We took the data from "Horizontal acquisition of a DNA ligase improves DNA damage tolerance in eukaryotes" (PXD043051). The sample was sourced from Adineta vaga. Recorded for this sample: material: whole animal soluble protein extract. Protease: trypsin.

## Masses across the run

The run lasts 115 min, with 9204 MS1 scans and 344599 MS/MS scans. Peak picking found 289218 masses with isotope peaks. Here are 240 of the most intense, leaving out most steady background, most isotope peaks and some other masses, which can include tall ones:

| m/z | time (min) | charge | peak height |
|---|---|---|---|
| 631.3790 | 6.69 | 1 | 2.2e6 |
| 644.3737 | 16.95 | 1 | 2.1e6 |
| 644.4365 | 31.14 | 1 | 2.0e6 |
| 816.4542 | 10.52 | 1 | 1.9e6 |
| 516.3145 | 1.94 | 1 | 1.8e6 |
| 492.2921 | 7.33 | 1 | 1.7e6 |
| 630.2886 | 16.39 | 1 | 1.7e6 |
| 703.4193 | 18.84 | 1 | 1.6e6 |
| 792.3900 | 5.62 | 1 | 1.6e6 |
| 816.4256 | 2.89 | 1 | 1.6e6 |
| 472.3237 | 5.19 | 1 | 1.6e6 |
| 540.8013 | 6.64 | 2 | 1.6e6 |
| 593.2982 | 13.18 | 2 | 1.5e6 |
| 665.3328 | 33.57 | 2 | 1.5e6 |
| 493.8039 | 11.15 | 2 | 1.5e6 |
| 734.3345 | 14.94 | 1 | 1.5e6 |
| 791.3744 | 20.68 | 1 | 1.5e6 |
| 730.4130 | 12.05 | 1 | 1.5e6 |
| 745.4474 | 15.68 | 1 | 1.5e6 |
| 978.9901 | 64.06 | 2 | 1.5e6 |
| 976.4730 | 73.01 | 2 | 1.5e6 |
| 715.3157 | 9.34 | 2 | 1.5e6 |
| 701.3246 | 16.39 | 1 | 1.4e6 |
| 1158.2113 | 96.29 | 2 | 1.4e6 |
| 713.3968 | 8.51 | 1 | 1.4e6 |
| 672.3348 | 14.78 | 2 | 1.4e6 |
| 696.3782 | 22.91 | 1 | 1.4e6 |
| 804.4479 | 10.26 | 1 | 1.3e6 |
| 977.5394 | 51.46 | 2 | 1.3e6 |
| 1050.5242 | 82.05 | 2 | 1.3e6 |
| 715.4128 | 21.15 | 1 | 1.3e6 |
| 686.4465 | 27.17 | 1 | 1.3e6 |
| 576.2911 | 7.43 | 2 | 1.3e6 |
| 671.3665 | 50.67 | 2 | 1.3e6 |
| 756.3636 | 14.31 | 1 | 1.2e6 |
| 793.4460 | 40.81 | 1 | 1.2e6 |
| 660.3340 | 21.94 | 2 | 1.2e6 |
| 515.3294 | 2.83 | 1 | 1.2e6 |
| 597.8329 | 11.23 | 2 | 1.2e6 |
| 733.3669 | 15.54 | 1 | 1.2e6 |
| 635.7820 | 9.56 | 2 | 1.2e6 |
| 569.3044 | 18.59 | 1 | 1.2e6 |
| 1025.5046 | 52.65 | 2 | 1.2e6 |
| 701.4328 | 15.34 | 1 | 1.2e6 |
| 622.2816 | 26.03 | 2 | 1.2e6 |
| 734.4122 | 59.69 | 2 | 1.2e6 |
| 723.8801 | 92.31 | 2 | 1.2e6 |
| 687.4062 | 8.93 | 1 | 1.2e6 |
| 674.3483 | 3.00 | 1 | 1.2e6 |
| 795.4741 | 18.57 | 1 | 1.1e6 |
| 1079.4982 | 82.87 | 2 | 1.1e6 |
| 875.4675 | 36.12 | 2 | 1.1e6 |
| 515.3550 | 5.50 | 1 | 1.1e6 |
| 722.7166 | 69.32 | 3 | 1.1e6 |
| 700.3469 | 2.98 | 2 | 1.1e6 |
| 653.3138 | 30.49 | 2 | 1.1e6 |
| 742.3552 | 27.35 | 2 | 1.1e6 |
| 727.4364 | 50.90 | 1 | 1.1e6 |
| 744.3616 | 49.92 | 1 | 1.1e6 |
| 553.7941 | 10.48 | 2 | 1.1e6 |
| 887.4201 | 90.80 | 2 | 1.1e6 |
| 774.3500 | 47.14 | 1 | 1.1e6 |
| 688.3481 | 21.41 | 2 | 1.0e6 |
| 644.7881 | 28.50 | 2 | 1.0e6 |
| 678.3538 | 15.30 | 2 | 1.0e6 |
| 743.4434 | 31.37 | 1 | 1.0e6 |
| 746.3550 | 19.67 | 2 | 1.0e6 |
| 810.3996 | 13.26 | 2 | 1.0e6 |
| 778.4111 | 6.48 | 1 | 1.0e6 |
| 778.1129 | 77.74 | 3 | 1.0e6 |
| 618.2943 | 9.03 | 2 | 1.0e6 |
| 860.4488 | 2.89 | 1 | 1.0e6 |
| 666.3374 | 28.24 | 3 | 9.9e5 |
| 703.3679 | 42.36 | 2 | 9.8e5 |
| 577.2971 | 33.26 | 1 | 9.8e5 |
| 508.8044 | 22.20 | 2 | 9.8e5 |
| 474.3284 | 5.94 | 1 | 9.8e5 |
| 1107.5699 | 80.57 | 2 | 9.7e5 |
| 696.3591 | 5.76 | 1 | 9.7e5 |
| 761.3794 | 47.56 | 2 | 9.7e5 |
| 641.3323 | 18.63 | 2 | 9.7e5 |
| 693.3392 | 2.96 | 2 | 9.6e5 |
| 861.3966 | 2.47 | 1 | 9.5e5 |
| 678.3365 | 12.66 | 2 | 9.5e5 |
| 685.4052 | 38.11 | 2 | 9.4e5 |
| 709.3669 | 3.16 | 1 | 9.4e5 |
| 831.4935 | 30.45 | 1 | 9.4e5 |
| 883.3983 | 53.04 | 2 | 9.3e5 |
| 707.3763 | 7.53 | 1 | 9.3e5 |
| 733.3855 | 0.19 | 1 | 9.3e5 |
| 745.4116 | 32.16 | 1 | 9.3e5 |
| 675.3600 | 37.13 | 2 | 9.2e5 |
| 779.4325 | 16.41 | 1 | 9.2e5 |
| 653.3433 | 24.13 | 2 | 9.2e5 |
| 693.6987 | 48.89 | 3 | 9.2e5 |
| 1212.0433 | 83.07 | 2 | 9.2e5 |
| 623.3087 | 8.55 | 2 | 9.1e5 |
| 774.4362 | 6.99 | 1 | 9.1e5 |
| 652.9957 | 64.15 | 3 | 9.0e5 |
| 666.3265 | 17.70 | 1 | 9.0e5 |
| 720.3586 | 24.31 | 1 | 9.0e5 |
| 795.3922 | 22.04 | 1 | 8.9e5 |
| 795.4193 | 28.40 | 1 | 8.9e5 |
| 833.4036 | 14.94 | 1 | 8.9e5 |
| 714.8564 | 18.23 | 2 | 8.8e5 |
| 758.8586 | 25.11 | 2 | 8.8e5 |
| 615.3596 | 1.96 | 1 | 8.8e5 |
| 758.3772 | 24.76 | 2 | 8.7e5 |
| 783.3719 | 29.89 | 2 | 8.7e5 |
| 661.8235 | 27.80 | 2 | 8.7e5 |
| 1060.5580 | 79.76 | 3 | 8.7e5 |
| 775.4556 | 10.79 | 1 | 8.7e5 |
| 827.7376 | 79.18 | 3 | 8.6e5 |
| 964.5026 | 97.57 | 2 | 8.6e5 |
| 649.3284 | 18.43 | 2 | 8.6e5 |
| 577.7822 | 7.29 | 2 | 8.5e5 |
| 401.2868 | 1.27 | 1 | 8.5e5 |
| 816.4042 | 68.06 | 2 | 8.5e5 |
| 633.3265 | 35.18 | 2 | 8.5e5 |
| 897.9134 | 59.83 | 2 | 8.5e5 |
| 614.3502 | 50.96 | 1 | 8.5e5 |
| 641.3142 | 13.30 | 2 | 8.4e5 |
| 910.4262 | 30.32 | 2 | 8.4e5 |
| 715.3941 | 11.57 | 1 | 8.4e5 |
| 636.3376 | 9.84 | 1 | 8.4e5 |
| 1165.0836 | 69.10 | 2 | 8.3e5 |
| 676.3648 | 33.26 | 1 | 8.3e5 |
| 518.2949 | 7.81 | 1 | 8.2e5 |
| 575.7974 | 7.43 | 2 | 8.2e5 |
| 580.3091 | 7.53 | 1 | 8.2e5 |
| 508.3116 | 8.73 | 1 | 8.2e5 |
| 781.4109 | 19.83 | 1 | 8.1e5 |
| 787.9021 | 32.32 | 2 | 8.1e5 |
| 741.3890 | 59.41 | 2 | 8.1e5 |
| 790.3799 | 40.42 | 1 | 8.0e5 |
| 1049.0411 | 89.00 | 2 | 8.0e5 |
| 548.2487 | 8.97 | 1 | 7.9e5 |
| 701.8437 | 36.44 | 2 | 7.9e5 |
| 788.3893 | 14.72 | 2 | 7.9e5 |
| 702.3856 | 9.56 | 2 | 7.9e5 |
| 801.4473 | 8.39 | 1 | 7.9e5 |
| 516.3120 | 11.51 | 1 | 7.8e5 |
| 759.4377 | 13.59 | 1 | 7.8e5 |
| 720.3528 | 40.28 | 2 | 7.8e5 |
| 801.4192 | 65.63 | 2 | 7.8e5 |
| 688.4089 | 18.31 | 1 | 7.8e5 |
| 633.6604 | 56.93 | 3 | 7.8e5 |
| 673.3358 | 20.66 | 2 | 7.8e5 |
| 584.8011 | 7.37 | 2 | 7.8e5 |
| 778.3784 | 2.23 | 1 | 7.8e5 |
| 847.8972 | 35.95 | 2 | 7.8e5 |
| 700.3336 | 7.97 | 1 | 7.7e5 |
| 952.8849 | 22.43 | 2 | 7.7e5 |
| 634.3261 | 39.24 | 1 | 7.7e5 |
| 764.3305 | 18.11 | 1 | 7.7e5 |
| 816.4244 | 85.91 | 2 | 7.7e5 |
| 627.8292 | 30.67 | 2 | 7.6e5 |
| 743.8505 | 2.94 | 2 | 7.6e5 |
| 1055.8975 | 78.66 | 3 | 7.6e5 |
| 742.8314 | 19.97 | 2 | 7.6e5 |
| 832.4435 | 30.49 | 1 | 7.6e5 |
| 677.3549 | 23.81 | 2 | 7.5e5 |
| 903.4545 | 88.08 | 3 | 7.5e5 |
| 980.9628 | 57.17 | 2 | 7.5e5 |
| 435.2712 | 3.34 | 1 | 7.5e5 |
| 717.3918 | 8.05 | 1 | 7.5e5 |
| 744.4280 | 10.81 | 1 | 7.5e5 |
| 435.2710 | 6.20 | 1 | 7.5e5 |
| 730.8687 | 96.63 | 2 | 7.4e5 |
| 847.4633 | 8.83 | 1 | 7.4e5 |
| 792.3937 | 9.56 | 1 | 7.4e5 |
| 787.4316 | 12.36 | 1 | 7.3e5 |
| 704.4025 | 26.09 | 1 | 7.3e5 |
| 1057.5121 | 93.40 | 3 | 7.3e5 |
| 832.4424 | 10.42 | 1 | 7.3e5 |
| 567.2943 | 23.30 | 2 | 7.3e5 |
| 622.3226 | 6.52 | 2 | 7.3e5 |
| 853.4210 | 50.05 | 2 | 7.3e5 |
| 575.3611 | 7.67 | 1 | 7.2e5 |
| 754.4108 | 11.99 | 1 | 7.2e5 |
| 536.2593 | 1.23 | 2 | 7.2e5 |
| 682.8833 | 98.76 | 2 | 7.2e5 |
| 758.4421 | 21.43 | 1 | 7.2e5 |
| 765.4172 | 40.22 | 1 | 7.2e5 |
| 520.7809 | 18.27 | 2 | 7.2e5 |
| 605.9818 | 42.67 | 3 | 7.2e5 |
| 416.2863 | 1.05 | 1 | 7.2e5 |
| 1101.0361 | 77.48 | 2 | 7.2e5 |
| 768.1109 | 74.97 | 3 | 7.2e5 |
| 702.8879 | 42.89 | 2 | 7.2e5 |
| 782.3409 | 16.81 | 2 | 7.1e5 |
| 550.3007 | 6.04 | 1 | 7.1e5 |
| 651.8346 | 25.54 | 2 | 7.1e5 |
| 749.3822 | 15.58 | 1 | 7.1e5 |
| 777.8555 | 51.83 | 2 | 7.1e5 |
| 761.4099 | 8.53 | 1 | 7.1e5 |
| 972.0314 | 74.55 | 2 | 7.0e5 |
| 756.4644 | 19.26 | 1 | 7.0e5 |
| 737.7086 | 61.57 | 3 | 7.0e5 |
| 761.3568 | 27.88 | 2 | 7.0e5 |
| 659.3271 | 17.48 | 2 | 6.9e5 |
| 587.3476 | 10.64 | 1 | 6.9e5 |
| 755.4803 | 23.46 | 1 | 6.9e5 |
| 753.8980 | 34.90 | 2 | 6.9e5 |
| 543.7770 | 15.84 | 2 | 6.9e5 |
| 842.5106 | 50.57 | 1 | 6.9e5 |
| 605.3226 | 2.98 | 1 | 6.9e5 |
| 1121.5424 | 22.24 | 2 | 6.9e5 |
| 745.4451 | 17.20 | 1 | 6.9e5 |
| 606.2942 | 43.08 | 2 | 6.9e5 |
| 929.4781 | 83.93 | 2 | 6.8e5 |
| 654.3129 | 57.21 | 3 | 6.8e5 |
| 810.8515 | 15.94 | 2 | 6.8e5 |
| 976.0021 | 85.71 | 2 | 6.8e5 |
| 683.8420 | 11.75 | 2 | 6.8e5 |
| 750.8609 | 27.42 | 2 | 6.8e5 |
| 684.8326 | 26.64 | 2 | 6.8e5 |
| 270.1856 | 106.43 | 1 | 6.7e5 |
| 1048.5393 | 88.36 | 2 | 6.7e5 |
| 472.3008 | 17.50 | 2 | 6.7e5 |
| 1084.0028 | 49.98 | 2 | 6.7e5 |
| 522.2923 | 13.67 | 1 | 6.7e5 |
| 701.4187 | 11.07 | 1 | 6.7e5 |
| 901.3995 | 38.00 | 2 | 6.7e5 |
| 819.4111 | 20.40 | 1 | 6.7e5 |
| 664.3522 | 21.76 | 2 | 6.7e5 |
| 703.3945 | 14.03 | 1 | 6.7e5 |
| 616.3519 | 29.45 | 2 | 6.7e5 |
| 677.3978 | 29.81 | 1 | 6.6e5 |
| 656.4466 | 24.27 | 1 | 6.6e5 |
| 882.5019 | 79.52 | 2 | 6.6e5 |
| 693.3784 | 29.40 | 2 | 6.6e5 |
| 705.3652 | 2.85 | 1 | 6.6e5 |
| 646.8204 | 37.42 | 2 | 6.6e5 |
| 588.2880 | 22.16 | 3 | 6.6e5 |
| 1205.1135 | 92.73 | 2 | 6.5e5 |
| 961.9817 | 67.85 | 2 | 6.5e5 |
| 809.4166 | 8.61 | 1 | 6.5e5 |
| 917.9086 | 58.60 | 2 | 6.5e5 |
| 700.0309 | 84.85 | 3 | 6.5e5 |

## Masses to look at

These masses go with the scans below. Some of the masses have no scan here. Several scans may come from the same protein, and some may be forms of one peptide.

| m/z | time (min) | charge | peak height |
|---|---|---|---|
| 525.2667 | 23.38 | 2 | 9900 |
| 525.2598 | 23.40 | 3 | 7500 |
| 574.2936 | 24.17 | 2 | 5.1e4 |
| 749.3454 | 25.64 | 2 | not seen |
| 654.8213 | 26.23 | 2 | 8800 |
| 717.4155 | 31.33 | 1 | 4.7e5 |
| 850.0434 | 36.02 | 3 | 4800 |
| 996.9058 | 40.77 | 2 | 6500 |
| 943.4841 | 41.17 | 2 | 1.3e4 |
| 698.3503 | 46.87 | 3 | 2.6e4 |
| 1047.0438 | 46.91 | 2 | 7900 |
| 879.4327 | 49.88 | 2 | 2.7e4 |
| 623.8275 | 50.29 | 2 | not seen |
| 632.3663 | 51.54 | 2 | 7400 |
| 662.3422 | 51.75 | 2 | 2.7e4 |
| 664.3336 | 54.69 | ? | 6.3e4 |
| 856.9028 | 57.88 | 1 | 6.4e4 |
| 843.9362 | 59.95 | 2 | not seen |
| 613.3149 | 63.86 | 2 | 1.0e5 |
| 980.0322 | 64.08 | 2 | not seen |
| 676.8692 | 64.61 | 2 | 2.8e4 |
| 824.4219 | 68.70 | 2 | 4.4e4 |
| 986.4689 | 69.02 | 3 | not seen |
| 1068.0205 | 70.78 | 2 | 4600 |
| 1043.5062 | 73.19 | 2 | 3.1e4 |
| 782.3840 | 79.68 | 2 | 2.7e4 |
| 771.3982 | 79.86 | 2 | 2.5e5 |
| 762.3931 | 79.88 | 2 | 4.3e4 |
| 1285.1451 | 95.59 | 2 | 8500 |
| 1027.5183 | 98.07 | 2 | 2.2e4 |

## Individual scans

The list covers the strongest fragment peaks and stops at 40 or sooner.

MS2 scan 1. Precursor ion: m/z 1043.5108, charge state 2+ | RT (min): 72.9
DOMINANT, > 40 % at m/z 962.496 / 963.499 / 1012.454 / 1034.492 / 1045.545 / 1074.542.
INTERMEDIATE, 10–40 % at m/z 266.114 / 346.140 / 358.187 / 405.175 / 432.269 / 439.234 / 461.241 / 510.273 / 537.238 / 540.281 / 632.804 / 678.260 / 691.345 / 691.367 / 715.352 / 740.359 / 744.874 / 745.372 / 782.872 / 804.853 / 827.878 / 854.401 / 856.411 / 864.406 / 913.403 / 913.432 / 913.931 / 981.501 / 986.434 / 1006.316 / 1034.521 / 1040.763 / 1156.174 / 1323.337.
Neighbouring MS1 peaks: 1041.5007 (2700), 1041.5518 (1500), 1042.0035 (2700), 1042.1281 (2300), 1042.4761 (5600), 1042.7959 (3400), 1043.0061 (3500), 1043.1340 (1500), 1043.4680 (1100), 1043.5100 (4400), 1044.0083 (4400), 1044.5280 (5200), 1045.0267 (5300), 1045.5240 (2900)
Possible sequences:
1) WLHETAFRNADDLMNPR, 30%
2) DQIFDAFSTVGTIK[+57.0215]TDDR, 15%
3) none of these, 55%
What each peak is for the first candidate:
745.372  y6
913.432  y8-H2O
1034.492  prec-H2O++

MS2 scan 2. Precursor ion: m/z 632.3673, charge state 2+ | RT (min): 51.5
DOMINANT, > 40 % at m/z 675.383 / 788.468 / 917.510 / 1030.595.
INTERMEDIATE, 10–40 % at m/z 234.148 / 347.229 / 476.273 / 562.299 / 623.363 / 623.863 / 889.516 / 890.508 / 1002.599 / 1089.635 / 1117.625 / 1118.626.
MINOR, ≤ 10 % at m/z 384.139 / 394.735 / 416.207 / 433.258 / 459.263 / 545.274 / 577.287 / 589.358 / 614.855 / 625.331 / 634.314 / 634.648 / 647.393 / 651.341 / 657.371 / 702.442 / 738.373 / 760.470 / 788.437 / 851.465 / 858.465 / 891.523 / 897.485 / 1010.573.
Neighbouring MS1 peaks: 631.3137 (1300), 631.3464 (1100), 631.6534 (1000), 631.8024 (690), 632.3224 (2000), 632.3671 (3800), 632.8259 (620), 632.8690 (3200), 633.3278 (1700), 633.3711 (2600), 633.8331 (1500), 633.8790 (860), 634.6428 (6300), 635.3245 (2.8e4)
Possible sequences:
1) RYLELLELSK, 75%
2) none of these, 25%
What each peak is:
234.148  y2 +SK
347.229  y3 +L
476.273  y4 +E
589.358  y5 +L
702.442  y6 +L
433.258  b3 +RYL
562.299  b4 +E
675.383  b5 +L
788.468  b6 +L
394.735  b6++
917.510  b7 +E
459.263  b7++
1030.595  b8 +L
1117.625  b9 +S
545.274  b4-NH3
657.371  b5-H2O
647.393  a5
760.470  a6
889.516  a7
1002.599  a8
1089.635  a9
623.363  prec-H2O++
623.863  prec-NH3++
1118.626  b9 isotope

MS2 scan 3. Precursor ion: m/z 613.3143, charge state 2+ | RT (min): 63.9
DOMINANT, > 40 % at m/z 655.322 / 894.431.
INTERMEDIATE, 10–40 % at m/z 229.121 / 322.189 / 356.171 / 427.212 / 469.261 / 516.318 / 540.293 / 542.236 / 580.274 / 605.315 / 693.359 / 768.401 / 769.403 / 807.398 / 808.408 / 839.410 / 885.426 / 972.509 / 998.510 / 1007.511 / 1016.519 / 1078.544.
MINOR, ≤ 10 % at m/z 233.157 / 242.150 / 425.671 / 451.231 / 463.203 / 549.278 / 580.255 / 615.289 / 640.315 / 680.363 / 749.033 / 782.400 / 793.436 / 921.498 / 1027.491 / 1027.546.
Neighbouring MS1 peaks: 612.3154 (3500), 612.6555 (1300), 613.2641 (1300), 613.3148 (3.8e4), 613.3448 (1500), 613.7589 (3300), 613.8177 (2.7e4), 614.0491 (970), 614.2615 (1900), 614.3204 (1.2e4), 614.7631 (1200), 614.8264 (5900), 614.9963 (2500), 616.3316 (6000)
Possible sequences:
1) VEIDAFAHIPN, 60%
2) none of these, 40%
What each peak is:
769.403  y7
229.121  b2 +VE

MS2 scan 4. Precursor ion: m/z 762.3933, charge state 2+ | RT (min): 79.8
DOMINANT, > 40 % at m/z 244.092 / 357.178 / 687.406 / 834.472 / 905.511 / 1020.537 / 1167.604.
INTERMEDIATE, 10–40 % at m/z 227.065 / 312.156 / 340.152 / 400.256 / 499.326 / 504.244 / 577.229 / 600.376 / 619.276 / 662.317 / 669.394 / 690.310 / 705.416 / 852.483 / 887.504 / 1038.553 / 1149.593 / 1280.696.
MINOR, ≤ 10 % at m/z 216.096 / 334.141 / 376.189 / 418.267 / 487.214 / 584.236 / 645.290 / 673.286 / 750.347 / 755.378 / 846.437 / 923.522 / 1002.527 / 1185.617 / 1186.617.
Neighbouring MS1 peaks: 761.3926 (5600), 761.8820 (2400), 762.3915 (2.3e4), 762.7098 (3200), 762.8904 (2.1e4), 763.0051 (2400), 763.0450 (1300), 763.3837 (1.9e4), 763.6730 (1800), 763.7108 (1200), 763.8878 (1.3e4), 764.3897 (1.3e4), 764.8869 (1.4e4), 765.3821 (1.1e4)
Possible sequences: unidentified

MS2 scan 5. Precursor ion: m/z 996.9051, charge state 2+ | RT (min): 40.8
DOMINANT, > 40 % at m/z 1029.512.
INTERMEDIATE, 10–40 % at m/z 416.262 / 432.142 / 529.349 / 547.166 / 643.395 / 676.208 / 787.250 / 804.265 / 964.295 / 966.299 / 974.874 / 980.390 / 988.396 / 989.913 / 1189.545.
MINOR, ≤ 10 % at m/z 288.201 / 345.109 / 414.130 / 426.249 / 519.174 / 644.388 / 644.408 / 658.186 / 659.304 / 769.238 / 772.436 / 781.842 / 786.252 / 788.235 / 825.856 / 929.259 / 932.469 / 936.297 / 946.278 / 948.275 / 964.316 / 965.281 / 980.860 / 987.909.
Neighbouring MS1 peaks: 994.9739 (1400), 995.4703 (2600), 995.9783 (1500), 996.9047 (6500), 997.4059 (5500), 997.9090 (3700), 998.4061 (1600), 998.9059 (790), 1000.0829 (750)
Possible sequences:
1) DDNSDEQC[+57.0215]PC[+57.0215]ENIQIR, 99%
What each peak is:
288.201  y2 +IR
416.262  y3 +Q
529.349  y4 +I
643.395  y5 +N
772.436  y6 +E
932.469  y7 +C[+57.0215]
1029.512  y8 +P
1189.545  y9 +C[+57.0215]
659.304  y10++ +Q
345.109  b3 +DDN
432.142  b4 +S
547.166  b5 +D
676.208  b6 +E
804.265  b7 +Q
964.295  b8 +C[+57.0215]
414.130  b4-H2O
658.186  b6-H2O
786.252  b7-H2O
787.250  b7-NH3
946.278  b8-H2O
519.174  a5
936.297  a8
987.909  prec-H2O++
988.396  prec-NH3++

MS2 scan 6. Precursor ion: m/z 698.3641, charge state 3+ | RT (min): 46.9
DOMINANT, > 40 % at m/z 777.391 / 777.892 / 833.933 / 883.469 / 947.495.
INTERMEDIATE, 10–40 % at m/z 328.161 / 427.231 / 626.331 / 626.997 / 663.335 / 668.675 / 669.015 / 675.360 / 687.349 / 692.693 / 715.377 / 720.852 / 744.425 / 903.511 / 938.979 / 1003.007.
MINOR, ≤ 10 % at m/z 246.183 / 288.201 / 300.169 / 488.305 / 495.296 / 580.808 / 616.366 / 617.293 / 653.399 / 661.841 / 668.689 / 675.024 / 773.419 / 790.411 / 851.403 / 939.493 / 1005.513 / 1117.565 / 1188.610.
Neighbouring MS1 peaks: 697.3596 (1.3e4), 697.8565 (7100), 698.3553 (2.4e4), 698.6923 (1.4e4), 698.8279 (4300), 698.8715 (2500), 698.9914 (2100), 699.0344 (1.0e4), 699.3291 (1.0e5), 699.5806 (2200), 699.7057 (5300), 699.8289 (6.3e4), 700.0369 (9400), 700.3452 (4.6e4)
Possible sequences:
1) AQQVLLDHANC[+57.0215]VQQEIVK, 99%
What each peak is:
246.183  y2 +VK
488.305  y4 +EI
616.366  y5 +Q
744.425  y6 +Q
1117.565  y9 +NC[+57.0215]V
1188.610  y10 +A
663.335  y11++ +H
720.852  y12++ +D
777.391  y13++ +L
833.933  y14++ +L
883.469  y15++ +V
947.495  y16++ +Q
328.161  b3 +AQQ
427.231  b4 +V
653.399  b6 +LL
938.979  y16-NH3++
1003.007  y17-NH3++
617.293  b11-NH3++
300.169  a3
692.693  prec-NH3+++
777.892  y13++ isotope

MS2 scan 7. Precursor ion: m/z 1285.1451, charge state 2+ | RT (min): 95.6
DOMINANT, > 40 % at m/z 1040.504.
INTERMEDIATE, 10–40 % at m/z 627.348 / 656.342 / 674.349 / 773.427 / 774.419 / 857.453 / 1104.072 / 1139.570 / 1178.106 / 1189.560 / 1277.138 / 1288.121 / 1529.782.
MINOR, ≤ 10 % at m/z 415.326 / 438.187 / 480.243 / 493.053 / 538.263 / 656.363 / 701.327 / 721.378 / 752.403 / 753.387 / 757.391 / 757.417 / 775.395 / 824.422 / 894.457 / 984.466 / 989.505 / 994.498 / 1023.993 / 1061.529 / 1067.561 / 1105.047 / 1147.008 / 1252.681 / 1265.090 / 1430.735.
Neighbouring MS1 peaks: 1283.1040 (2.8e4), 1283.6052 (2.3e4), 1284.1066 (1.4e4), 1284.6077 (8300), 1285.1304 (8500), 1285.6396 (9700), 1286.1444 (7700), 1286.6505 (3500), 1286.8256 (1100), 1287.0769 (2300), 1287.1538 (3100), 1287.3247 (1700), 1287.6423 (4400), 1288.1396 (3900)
Possible sequences:
1) TNFPTIVTDAEGAIVPIEYFSER, 90%
What each peak is:
538.263  y4
701.327  y5 +Y
1040.504  y8 +PIE
1139.570  y9 +V
1252.681  y10 +I
1104.072  y20++
674.349  b6
773.427  b7 +V
989.505  b9 +TD
1189.560  b11 +AE
1430.735  b14 +GAI
1529.782  b15 +V
656.342  b6-H2O
857.453  b8-NH3

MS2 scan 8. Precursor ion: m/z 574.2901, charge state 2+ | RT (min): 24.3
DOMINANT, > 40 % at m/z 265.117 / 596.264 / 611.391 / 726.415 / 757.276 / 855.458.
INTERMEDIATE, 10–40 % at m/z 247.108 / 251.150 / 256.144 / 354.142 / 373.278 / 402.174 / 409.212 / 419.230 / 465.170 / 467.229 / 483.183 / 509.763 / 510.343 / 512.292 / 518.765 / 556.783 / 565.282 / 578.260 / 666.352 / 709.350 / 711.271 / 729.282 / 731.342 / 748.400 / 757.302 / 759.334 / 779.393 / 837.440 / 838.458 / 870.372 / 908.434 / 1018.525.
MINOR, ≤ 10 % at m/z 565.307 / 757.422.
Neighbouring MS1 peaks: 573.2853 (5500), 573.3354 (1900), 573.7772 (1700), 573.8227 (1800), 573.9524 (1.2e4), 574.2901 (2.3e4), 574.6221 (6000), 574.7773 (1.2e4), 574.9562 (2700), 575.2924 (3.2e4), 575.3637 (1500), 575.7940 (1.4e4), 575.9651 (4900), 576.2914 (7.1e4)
Possible sequences:
1) EYEDTHLLK, 99%
What each peak is:
373.278  y3 +LLK
510.343  y4 +H
611.391  y5 +T
726.415  y6 +D
855.458  y7 +E
1018.525  y8 +Y
509.763  y8++
837.440  y7-H2O
419.230  y7-H2O++
757.276  b6-H2O
870.372  b7-H2O
265.117  a2
565.282  prec-H2O++
251.150  internal HL
354.142  internal DTH
467.229  internal DTHL
483.183  internal EDTH

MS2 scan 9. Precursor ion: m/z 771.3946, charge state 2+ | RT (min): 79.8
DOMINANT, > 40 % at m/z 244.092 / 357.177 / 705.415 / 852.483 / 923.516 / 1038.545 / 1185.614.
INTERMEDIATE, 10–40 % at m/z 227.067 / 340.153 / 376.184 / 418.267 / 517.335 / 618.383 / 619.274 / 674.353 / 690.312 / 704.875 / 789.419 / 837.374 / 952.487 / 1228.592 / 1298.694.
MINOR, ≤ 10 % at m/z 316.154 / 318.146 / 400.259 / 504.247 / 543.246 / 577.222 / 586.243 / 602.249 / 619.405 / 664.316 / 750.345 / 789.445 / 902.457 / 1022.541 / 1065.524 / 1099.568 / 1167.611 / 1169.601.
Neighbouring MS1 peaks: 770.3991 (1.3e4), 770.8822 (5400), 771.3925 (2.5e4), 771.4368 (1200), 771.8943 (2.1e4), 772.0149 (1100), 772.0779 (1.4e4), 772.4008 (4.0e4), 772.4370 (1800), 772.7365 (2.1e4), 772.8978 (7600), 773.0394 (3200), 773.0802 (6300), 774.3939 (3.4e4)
Possible sequences:
1) DQIFDAFSTVGTIK, 99%
What each peak is:
418.267  y4
517.335  y5 +V
618.383  y6 +T
705.415  y7 +S
852.483  y8 +F
923.516  y9 +A
1038.545  y10 +D
1185.614  y11 +F
1298.694  y12 +I
244.092  b2 +DQ
357.177  b3 +I
504.247  b4 +F
619.274  b5 +D
690.312  b6 +A
837.374  b7 +F
400.259  y4-H2O
1167.611  y11-H2O
704.875  y13-H2O++
227.067  b2-NH3
340.153  b3-NH3
602.249  b5-NH3

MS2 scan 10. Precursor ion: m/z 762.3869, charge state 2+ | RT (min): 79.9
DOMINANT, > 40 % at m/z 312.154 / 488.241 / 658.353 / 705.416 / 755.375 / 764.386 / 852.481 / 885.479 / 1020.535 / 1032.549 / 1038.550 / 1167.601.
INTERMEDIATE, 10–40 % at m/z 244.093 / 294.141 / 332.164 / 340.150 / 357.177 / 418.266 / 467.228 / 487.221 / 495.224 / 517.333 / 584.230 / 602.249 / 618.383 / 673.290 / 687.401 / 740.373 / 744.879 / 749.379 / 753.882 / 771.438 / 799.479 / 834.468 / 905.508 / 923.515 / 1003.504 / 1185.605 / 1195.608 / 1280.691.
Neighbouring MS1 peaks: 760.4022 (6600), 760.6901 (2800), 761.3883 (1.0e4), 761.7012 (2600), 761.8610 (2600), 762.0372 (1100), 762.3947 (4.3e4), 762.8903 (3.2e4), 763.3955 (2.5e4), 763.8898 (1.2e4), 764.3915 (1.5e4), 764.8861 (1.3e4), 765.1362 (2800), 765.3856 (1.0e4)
Compared with scan 9, the neutral mass is about 18.02 Da lighter. Shared peaks include scan 9's b2, b3, y4, y5, y6, y7, y8 and y9. Moved by the same mass: scan 9's y10 to 1020.535, y11 to 1167.601, y12 to 1280.691.
Possible sequences:
1) DQIFD[-18.0106]AFSTVGTIK, 85%
2) none of these, 15%
What each peak is:
418.266  y4
517.333  y5 +V
618.383  y6 +T
705.416  y7 +S
852.481  y8 +F
923.515  y9 +A
1020.535  y10 +D[-18.0106]
1167.601  y11 +F
1280.691  y12 +I
244.093  b2 +DQ
357.177  b3 +I
687.401  y7-H2O
834.468  y8-H2O
905.508  y9-H2O
1003.504  y10-NH3
340.150  b3-NH3
487.221  b4-NH3
584.230  b5-NH3
753.882  prec-NH3++

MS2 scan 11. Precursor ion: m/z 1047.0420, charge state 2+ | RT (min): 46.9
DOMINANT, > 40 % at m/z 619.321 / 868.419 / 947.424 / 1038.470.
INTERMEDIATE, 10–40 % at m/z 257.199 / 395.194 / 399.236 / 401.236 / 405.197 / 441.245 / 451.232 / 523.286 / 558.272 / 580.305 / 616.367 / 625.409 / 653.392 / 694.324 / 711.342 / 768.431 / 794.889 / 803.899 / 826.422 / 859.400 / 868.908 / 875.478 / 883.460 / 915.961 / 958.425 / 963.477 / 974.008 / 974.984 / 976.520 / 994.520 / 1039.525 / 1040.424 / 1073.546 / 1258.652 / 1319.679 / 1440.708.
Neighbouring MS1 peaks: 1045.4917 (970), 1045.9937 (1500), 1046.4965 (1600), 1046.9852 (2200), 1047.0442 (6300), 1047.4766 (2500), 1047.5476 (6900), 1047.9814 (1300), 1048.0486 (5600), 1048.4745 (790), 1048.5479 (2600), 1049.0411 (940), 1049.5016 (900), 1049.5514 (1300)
The same neutral mass as scan 6, at another charge and at about the same time. The peaks in common include scan 6's b6, y5 and y15++.
Possible sequences:
1) AQQVLLDHANC[+57.0215]VQQEIVK, 90%
What each peak is:
616.367  y5
1440.708  y12
883.460  y15++ +VLL
653.392  b6
768.431  b7 +D
976.520  b9 +HA
974.008  b17++
523.286  b5-NH3
1073.546  b10-NH3
794.889  b14-NH3++
859.400  b15-NH3++
915.961  b16-NH3++
625.409  a6

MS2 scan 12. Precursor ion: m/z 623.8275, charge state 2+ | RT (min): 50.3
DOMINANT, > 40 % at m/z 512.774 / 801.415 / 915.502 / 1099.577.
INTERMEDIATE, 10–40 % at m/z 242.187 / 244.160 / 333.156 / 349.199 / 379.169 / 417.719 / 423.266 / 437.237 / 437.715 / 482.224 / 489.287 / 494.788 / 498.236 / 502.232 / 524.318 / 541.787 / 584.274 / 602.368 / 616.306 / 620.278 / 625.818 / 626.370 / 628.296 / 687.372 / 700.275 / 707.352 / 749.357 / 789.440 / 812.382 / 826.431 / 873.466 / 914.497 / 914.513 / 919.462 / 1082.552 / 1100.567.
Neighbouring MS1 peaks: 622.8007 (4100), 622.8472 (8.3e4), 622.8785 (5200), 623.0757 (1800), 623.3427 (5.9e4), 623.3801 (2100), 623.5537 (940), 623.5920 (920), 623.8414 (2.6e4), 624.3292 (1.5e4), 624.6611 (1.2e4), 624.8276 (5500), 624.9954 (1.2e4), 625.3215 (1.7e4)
Possible sequences:
1) FGQLNYTYLK, 99%
What each peak is:
423.266  y3 +YLK
687.372  y5 +YT
801.415  y6 +N
914.497  y7 +L
1099.577  y9 +GQ
333.156  b3 +FGQ
242.187  y2-H2O
512.774  y8-H2O++
541.787  y9-NH3++

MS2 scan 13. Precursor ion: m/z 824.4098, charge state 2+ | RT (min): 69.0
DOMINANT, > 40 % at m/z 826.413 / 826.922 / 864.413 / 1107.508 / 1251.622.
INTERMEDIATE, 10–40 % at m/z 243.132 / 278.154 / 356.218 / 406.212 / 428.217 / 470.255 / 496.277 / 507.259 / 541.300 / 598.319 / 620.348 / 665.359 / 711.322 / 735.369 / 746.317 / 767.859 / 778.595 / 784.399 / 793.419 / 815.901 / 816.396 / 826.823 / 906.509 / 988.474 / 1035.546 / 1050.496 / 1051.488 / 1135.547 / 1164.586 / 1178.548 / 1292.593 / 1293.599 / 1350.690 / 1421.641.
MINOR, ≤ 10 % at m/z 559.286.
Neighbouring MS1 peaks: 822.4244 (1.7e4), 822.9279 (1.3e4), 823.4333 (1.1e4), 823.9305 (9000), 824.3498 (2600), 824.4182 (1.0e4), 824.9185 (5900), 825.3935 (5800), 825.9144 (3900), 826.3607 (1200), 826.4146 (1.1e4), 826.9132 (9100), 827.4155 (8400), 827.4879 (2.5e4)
Possible sequences: unknown

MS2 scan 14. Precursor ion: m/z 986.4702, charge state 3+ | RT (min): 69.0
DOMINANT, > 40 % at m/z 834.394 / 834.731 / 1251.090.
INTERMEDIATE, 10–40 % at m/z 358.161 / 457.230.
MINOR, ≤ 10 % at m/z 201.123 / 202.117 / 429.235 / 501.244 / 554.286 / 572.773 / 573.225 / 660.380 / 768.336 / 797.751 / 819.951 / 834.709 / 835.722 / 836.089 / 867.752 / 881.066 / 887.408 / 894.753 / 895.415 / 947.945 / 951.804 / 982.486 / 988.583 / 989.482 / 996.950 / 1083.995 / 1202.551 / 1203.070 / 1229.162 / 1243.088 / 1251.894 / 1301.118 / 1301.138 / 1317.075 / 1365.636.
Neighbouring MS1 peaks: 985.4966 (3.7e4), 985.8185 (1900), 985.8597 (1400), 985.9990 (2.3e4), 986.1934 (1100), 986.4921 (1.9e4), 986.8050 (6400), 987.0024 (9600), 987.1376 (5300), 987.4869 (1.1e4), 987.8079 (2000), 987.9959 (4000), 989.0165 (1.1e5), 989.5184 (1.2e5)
Possible sequences:
1) DIEVPPAASSATAFVDGGQTHPEAYSPSR, 60%
2) none of these, 40%
What each peak is:
572.773  y10++
1251.090  y25++
358.161  b3 +DIE
457.230  b4 +V
554.286  b5 +P
201.123  a2
429.235  a4

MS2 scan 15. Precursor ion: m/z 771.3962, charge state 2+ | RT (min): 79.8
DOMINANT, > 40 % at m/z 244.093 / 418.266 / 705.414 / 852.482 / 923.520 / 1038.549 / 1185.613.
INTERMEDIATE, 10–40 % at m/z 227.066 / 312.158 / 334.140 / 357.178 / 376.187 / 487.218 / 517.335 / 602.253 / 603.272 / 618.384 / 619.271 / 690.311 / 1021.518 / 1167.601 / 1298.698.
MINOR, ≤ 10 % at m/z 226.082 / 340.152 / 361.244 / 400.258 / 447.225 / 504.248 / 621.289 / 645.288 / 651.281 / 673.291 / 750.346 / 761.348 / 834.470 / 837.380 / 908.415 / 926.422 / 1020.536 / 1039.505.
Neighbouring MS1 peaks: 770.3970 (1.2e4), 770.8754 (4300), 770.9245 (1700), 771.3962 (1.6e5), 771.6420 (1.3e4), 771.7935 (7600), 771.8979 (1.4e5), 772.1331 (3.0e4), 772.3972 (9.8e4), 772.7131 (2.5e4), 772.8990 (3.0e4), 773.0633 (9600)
The same precursor as scan 9 and at about the same time. Recurring here: scan 9's y5, y6, y7, y8, y9, y10, y11 and y12.
Possible sequences:
1) DQIFDAFSTVGTIK, 99%
What each peak is:
361.244  y3 +TIK
418.266  y4 +G
517.335  y5 +V
618.384  y6 +T
705.414  y7 +S
852.482  y8 +F
923.520  y9 +A
1038.549  y10 +D
1185.613  y11 +F
1298.698  y12 +I
244.093  b2 +DQ
357.178  b3 +I
504.248  b4 +F
619.271  b5 +D
690.311  b6 +A
837.380  b7 +F
400.258  y4-H2O
834.470  y8-H2O
1020.536  y10-H2O
1021.518  y10-NH3
1167.601  y11-H2O
226.082  b2-H2O
227.066  b2-NH3
340.152  b3-NH3
487.218  b4-NH3
602.253  b5-NH3
334.140  internal FDA
376.187  internal IFD
447.225  internal IFDA

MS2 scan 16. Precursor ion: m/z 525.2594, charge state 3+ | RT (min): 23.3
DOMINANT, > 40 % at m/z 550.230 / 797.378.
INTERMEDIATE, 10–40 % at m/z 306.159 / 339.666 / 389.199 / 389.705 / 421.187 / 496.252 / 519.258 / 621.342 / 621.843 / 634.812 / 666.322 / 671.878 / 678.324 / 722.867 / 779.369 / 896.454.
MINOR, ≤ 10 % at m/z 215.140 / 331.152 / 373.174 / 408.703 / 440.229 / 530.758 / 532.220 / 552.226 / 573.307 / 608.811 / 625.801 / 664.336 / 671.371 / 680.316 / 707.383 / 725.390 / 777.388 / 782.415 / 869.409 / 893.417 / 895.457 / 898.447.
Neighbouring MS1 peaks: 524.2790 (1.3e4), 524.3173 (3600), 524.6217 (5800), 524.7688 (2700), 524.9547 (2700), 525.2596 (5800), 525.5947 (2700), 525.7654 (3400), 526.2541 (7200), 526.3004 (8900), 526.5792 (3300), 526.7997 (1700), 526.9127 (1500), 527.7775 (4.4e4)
Possible sequences:
1) E[+14.0157]VDRPADVKEDMR, 45%
2) EVD[+14.0157]RPADVKEDMR, 30%
3) none of these, 25%
What each peak is for the first candidate:
306.159  y2 +MR
421.187  y3 +D
550.230  y4 +E
678.324  y5 +K
339.666  y5++
777.388  y6 +V
389.199  y6++
530.758  y9++ +PAD
608.811  y10++ +R
666.322  y11++ +D
797.378  b7
896.454  b8 +V
634.812  b11++ +KED
532.220  y4-H2O
331.152  y5-NH3++
496.252  b4-H2O
664.336  b6-H2O
779.369  b7-H2O
625.801  b11-H2O++
215.140  a2
519.258  prec-H2O+++
373.174  internal KED

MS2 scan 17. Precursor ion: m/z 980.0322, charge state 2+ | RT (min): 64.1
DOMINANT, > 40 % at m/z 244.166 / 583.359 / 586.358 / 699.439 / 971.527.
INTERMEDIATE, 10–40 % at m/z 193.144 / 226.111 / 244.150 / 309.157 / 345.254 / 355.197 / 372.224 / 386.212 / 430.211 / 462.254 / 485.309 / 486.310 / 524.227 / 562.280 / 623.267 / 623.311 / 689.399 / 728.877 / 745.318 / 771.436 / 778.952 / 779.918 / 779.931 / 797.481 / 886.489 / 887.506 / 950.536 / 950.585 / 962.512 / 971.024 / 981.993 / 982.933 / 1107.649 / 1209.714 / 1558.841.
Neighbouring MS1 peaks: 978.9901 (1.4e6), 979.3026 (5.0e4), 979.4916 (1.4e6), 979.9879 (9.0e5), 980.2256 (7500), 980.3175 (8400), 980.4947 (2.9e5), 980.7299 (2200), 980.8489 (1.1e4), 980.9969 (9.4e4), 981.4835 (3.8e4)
Possible sequences:
1) TSTISFNTASHLLTIQPK, 90%
What each peak is:
244.166  y2 +PK
372.224  y3 +Q
485.309  y4 +I
586.358  y5 +T
699.439  y6 +L
1107.649  y10
355.197  y3-NH3
728.877  b14-H2O++
971.024  prec-H2O++
971.527  prec-NH3++

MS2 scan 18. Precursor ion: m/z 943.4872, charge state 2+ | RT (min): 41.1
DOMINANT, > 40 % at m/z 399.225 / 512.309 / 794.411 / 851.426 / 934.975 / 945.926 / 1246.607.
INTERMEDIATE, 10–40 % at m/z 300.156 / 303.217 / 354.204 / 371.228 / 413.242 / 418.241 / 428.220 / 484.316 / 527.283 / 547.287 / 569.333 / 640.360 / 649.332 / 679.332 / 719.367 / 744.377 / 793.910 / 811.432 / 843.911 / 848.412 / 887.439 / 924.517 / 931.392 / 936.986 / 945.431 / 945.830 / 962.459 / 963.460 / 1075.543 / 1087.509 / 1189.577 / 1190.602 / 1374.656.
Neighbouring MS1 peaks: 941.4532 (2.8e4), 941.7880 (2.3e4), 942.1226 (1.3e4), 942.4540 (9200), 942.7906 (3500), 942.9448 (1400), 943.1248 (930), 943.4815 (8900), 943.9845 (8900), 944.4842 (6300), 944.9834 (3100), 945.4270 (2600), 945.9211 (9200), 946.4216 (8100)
Possible sequences: unidentified

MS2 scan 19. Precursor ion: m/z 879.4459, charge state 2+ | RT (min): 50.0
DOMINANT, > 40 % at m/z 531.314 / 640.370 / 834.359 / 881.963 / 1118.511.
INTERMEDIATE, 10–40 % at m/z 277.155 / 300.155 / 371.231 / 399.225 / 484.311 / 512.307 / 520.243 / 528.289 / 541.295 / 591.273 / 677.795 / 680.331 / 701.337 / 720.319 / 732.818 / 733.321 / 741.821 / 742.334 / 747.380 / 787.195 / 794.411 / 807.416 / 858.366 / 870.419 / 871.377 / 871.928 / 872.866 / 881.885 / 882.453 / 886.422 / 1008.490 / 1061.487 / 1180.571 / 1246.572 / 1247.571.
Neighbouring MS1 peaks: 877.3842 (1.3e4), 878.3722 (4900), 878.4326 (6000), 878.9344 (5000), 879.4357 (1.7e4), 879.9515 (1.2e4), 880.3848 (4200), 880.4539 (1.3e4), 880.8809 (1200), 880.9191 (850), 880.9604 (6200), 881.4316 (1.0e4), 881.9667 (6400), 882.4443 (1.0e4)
Possible sequences: no reliable match

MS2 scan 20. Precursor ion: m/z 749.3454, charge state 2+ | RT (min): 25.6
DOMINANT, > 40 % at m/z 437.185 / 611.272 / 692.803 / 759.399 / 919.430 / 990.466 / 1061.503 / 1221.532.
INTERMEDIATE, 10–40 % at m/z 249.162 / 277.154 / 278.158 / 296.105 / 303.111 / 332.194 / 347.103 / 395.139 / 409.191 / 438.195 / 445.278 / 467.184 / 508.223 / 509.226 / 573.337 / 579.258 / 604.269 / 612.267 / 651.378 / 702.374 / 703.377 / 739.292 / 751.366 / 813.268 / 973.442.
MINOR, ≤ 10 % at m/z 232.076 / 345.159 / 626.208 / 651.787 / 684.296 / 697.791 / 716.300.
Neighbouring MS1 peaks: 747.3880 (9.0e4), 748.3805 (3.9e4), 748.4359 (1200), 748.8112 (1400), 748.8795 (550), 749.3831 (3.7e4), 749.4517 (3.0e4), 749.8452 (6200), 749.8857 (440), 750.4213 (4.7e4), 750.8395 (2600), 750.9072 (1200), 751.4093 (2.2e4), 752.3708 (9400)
Possible sequences:
1) IYC[+57.0215]AAC[+57.0215]GEQLQGK, 99%
What each peak is:
332.194  y3 +QGK
445.278  y4 +L
573.337  y5 +Q
702.374  y6 +E
759.399  y7 +G
919.430  y8 +C[+57.0215]
990.466  y9 +A
1061.503  y10 +A
1221.532  y11 +C[+57.0215]
611.272  y11++
692.803  y12++ +Y
277.154  b2 +IY
437.185  b3 +C[+57.0215]
508.223  b4 +A
579.258  b5 +A
739.292  b6 +C[+57.0215]
973.442  y9-NH3
684.296  y12-NH3++
249.162  a2
409.191  a3
232.076  internal C[+57.0215]A
303.111  internal C[+57.0215]AA
347.103  internal C[+57.0215]GE
395.139  internal YC[+57.0215]A

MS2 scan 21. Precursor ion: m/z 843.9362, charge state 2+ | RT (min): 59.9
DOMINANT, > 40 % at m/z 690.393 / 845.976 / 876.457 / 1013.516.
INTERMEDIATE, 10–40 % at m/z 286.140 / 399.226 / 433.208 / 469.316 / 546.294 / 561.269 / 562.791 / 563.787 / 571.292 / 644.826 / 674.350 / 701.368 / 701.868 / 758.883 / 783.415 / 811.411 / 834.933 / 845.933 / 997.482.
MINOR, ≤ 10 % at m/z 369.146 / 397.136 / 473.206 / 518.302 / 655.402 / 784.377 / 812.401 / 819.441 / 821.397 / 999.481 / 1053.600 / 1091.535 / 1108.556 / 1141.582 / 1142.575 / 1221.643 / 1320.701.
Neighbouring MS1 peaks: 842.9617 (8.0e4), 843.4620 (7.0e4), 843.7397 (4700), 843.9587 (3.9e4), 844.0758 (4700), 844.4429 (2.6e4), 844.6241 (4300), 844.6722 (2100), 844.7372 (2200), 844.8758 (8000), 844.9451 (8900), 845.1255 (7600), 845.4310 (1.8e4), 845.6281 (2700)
Possible sequences:
1) GIDLFQHGEPAYALR, 99%
What each peak is:
690.393  y6
819.441  y7 +E
876.457  y8 +G
1013.516  y9 +H
1141.582  y10 +Q
571.292  y10++
644.826  y11++ +F
701.368  y12++ +L
758.883  y13++ +D
286.140  b3 +GID
399.226  b4 +L
546.294  b5 +F
674.350  b6 +Q
811.411  b7 +H
997.482  b9 +GE
518.302  a5
783.415  a7
834.933  prec-H2O++
701.868  y12++ isotope

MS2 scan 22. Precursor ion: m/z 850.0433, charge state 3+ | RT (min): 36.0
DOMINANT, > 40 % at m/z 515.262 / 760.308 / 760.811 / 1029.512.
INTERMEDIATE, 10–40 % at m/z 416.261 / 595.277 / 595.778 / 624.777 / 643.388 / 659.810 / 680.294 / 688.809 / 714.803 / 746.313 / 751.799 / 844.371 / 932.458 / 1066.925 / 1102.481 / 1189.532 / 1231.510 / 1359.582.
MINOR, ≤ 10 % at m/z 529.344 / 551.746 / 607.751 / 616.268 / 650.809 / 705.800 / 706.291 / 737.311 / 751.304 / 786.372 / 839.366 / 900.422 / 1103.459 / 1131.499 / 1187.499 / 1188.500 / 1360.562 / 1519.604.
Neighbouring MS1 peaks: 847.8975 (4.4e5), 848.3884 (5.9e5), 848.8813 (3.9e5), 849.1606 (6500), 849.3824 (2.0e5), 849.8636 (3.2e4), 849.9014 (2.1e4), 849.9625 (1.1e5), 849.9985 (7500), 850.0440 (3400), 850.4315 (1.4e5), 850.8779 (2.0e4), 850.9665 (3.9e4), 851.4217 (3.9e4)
Compared with scan 5, the neutral mass is about 555.31 Da heavier. The peaks in common include that scan's y3, y4, y5, y7, y8 and y9. Shifted by that mass: scan 5's b3 to 900.422 (b8 here), b5 to 1102.481 (b10 here), b6 to 1231.510 (b11 here), b7 to 1359.582 (b12 here), b8 to 1519.604 (b13 here).
Possible sequences:
1) TANIRDDNSDEQC[+57.0215]PC[+57.0215]ENIQIR, 99%
What each peak is:
416.261  y3 +QIR
529.344  y4 +I
643.388  y5 +N
932.458  y7 +C[+57.0215]E
1029.512  y8 +P
515.262  y8++
1189.532  y9 +C[+57.0215]
595.277  y9++
1131.499  y18++
1188.500  y19++ +N
786.372  b7
900.422  b8 +N
1102.481  b10 +SD
551.746  b10++
1231.510  b11 +E
616.268  b11++
1359.582  b12 +Q
680.294  b12++
1519.604  b13 +C[+57.0215]
760.308  b13++
1066.925  b18++
1187.499  b20++ +QI
607.751  b11-NH3++
751.304  b13-H2O++
751.799  b13-NH3++
844.371  prec-NH3+++
760.811  b13++ isotope

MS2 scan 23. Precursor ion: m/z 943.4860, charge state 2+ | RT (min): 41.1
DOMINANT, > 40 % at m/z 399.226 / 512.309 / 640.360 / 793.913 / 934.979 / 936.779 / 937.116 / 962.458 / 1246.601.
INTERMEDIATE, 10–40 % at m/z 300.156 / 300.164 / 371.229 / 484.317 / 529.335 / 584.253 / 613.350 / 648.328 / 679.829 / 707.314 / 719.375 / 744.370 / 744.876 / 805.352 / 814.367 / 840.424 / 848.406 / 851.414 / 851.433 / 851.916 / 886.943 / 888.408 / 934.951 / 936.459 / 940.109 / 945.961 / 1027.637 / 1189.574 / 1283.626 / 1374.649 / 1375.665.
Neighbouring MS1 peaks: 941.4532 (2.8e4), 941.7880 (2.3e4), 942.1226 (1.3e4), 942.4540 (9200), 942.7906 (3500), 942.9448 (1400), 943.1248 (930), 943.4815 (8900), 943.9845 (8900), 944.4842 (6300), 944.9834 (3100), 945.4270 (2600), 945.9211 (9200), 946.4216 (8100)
Possible sequences: not identified

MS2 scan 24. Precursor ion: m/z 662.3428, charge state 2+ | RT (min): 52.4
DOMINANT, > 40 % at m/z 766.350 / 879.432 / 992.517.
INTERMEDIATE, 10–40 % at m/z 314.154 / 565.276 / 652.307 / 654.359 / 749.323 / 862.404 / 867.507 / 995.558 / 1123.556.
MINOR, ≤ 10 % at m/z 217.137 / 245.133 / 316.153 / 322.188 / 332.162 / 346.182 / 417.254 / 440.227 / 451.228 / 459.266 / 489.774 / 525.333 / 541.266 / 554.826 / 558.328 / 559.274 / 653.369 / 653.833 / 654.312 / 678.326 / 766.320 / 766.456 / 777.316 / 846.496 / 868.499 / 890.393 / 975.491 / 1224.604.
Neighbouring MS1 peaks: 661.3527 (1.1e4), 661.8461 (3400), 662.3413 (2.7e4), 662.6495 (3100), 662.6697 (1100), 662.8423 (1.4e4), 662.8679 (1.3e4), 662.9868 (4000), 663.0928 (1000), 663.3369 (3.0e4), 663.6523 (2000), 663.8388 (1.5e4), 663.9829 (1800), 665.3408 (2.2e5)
Possible sequences:
1) VTMILNSNEFR, 99%
What each peak is:
322.188  y2 +FR
451.228  y3 +E
565.276  y4 +N
652.307  y5 +S
766.350  y6 +N
879.432  y7 +L
440.227  y7++
992.517  y8 +I
1123.556  y9 +M
1224.604  y10 +T
332.162  b3 +VTM
558.328  b5 +IL
749.323  y6-NH3
862.404  y7-NH3
975.491  y8-NH3
314.154  b3-H2O
654.359  b6-H2O
653.833  prec-NH3++
217.137  internal MI-CO
245.133  internal MI
346.182  internal TMI
459.266  internal TMIL
Likely also present: TDIQTLEHVLR [z=2] - b5 559.274, y5 653.369, y6 766.456, y7 867.507, y8 995.558

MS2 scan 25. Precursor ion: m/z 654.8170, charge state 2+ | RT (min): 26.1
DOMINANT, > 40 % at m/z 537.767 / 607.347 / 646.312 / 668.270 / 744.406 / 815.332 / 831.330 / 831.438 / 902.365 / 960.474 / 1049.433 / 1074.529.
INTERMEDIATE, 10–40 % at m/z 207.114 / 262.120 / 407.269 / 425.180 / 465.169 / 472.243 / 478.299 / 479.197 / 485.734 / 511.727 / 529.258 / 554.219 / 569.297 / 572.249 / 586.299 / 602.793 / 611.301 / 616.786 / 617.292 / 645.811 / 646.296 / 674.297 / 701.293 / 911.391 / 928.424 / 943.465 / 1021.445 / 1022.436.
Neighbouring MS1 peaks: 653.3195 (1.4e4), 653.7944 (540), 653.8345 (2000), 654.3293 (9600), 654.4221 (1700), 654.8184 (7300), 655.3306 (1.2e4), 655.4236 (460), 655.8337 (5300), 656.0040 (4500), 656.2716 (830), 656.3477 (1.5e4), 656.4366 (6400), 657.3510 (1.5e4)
Possible sequences:
1) SFNESHEAFIK, 99%
What each peak is:
407.269  y3 +FIK
478.299  y4 +A
607.347  y5 +E
744.406  y6 +H
831.438  y7 +S
960.474  y8 +E
1074.529  y9 +N
537.767  y9++
611.301  y10++ +F
831.330  b7
902.365  b8 +A
1049.433  b9 +F
943.465  y8-NH3
529.258  y9-NH3++
602.793  y10-NH3++
207.114  a2
1021.445  a9
645.811  prec-H2O++
646.296  prec-NH3++
262.120  internal FN
425.180  internal SHEA

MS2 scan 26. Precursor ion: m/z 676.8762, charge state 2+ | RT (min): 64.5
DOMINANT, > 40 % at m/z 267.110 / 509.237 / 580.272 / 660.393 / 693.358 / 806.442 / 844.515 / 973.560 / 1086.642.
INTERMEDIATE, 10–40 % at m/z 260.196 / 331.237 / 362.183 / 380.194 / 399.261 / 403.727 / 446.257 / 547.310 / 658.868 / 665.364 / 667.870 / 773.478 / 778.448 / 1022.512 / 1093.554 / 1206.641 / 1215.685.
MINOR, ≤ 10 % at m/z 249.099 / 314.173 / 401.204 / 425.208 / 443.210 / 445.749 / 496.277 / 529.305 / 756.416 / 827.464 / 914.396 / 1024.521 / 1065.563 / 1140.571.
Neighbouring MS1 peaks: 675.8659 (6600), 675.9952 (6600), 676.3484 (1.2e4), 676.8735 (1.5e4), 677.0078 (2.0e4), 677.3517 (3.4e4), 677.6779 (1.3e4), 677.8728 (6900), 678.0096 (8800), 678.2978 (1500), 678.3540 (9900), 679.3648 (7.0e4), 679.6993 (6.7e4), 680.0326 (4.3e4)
Possible sequences:
1) HELEAIITDALK, 99%
What each peak is:
260.196  y2 +LK
331.237  y3 +A
446.257  y4 +D
547.310  y5 +T
660.393  y6 +I
773.478  y7 +I
844.515  y8 +A
973.560  y9 +E
1086.642  y10 +L
1215.685  y11 +E
267.110  b2 +HE
380.194  b3 +L
509.237  b4 +E
580.272  b5 +A
693.358  b6 +I
806.442  b7 +I
403.727  b7++
1022.512  b9 +TD
1093.554  b10 +A
1206.641  b11 +L
529.305  y5-H2O
249.099  b2-H2O
362.183  b3-H2O
665.364  a6
778.448  a7
1065.563  a10
667.870  prec-H2O++
314.173  internal LEA
399.261  internal AIIT
401.204  internal ITDA

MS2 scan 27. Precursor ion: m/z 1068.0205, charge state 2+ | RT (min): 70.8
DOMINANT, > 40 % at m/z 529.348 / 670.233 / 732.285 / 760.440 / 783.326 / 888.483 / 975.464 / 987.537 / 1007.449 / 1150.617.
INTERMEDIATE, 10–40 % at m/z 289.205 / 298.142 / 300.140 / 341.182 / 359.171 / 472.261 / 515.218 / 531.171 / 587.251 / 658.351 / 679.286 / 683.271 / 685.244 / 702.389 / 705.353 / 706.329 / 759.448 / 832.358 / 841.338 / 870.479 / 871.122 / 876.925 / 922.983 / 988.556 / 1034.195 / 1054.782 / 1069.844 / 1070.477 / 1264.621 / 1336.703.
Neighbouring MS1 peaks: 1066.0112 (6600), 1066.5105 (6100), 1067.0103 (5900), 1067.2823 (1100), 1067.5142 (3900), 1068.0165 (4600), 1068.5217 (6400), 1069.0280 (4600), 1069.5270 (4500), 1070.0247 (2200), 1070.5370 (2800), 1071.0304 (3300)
Possible sequences:
1) GIDEDGNVANYVETEQILR, 90%
What each peak is:
529.348  y4
888.483  y7 +ETE
1150.617  y9 +YV
870.479  y7-H2O
683.271  b7-H2O
783.326  b8-NH3

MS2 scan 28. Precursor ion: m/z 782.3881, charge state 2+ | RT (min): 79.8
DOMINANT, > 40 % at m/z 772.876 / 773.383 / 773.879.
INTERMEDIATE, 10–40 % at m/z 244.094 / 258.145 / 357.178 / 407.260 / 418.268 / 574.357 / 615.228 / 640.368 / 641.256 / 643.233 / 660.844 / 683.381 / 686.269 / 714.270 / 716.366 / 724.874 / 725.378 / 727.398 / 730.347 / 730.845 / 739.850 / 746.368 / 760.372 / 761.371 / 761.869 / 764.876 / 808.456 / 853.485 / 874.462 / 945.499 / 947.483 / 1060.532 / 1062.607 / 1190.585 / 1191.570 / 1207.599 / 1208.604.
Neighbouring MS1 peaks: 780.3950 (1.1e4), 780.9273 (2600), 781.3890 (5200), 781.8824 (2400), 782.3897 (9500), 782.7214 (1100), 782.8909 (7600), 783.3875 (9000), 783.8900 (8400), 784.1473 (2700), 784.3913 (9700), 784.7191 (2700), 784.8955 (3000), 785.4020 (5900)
Possible sequences: unidentified

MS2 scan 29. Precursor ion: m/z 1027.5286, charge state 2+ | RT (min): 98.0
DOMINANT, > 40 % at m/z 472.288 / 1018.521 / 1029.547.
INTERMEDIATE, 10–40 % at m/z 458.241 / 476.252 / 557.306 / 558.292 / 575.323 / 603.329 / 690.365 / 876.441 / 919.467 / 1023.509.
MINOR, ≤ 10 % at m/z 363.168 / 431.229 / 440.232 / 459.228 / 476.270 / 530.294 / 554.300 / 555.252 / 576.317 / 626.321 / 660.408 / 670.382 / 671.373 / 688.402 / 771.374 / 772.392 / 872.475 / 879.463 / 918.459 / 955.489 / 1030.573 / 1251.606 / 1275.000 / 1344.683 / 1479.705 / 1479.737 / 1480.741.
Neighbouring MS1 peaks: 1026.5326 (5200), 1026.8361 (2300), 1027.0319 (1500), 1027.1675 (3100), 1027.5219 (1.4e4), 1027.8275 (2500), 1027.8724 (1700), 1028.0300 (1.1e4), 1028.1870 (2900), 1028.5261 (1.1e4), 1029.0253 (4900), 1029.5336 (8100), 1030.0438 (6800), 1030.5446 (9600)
Possible sequences:
1) QFSVLVEDLFWSMPVTR, 70%
2) none of these, 30%
What each peak is:
472.288  y4
603.329  y5 +M
690.365  y6 +S
876.441  y7 +W
1023.509  y8 +F
626.321  y10++ +DL
1479.737  y12 +VE
363.168  b3 +QFS
575.323  b5 +VL
918.459  b8 +VED
557.306  b5-H2O
558.292  b5-NH3
1018.521  prec-H2O++
1480.741  y12 isotope

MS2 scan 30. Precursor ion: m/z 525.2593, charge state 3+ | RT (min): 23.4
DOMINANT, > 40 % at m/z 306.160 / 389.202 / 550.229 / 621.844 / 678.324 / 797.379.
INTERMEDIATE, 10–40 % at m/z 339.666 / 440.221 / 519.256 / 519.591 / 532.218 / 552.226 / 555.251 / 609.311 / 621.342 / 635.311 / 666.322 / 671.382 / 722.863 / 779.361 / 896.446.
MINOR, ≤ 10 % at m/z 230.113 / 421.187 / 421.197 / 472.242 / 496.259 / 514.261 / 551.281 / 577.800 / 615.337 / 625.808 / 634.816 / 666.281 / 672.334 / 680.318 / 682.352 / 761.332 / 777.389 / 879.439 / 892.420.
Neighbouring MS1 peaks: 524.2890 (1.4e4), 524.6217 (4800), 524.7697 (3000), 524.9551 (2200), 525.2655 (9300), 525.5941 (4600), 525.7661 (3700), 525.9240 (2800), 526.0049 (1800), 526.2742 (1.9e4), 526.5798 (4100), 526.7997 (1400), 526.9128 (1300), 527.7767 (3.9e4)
Possible sequences:
1) E[+14.0157]VDRPADVKEDMR, 35%
2) EVD[+14.0157]RPADVKEDMR, 30%
3) EVDR[+14.0157]PADVKEDMR, 15%
4) none of these, 20%
What each peak is for the first candidate:
306.160  y2 +MR
421.187  y3 +D
550.229  y4 +E
678.324  y5 +K
339.666  y5++
777.389  y6 +V
389.202  y6++
892.420  y7 +D
666.322  y11++
514.261  b4
682.352  b6 +PA
797.379  b7 +D
896.446  b8 +V
532.218  y4-H2O
779.361  b7-H2O
625.808  b11-H2O++
519.256  prec-H2O+++
472.242  internal DVKE
519.591  prec-H2O+++ isotope

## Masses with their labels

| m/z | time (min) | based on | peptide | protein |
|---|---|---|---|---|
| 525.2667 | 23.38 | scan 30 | E[+14.0157]VDRPADVKEDMR (only a guess) | Class II aldolase/adducin N-terminal domain-containing protein (A0A813PZC4), if the peptide is right |
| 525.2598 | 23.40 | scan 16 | E[+14.0157]VDRPADVKEDMR (only a guess) | Class II aldolase/adducin N-terminal domain-containing protein (A0A813PZC4), if the peptide is right |
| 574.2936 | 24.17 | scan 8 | EYEDTHLLK | Uncharacterized protein (A0A814LW00) |
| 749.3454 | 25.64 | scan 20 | IYC[+57.0215]AAC[+57.0215]GEQLQGK | Ammonium transporter AmtB-like domain-containing protein (A0A813ZFL2) |
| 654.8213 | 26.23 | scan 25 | SFNESHEAFIK | SAC domain-containing protein (A0A814F2A1) |
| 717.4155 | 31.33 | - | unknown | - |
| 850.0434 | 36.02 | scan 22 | TANIRDDNSDEQC[+57.0215]PC[+57.0215]ENIQIR | Uncharacterized protein (A0A814LW00) |
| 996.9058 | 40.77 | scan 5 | DDNSDEQC[+57.0215]PC[+57.0215]ENIQIR | Uncharacterized protein (A0A814LW00) |
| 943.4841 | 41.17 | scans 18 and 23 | unknown | - |
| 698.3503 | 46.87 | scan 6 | AQQVLLDHANC[+57.0215]VQQEIVK | Uncharacterized protein (A0A814LW00) |
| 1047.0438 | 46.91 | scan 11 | AQQVLLDHANC[+57.0215]VQQEIVK | Uncharacterized protein (A0A814LW00) |
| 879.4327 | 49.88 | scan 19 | unknown | - |
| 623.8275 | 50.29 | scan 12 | FGQLNYTYLK | a variant or close relative of Uncharacterized protein (A0A814LW00) |
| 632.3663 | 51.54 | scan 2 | RYLELLELSK (uncertain) | - |
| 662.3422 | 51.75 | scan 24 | VTMILNSNEFR | Class II aldolase/adducin N-terminal domain-containing protein (A0A813PZC4) |
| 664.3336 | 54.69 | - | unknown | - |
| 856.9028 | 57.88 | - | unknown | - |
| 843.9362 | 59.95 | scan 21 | GIDLFQHGEPAYALR | Ammonium transporter AmtB-like domain-containing protein (A0A813ZFL2) |
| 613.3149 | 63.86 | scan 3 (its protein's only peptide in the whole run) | VEIDAFAHIPN (uncertain) | Uncharacterized protein (A0A815REZ5), if the peptide is right (rests on one peptide) |
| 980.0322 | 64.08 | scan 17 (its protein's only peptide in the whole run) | TSTISFNTASHLLTIQPK | WH2 domain-containing protein (A0A815HU28) (rests on one peptide) |
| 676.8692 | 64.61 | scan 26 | HELEAIITDALK | Class II aldolase/adducin N-terminal domain-containing protein (A0A813PZC4) |
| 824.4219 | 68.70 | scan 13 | unknown | - |
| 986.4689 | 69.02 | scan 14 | DIEVPPAASSATAFVDGGQTHPEAYSPSR (uncertain) | Class II aldolase/adducin N-terminal domain-containing protein (A0A813PZC4), if the peptide is right |
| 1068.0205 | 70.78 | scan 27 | GIDEDGNVANYVETEQILR | SAC domain-containing protein (A0A814F2A1) |
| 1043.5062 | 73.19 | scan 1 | WLHETAFRNADDLMNPR (only a guess) | - |
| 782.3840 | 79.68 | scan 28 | unknown | - |
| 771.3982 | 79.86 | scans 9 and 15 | DQIFDAFSTVGTIK | RRM domain-containing protein (A0A819T469) |
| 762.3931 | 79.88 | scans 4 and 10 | DQIFD[-18.0106]AFSTVGTIK | RRM domain-containing protein (A0A819T469) |
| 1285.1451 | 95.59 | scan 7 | TNFPTIVTDAEGAIVPIEYFSER | Ammonium transporter AmtB-like domain-containing protein (A0A813ZFL2) |
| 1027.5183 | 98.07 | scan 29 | QFSVLVEDLFWSMPVTR (uncertain) | - |

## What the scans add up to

- Scans 5, 6, 8, 11, 12 and 22: 5 peptides of Uncharacterized protein (EDS130_LOCUS18386, A0A814LW00, Adineta ricciae) or of its close relatives.
- Scans 7, 20 and 21: 3 peptides of Ammonium transporter AmtB-like domain-containing protein (EDS130_LOCUS9671, A0A813ZFL2, Adineta ricciae). These scans cover residues 442-469 and 482-504 of its 525 residues.
- Scans 24 and 26: 2 peptides of Class II aldolase/adducin N-terminal domain-containing protein (EDS130_LOCUS2695, A0A813PZC4, Adineta ricciae). These scans cover residues 54-76 of its 618 residues. Scans 14, 16 and 30 may belong here too.
- Scans 25 and 27: 2 peptides of SAC domain-containing protein (EDS130_LOCUS13825, A0A814F2A1, Adineta ricciae). These scans cover residues 235-253 and 288-298 of its 489 residues.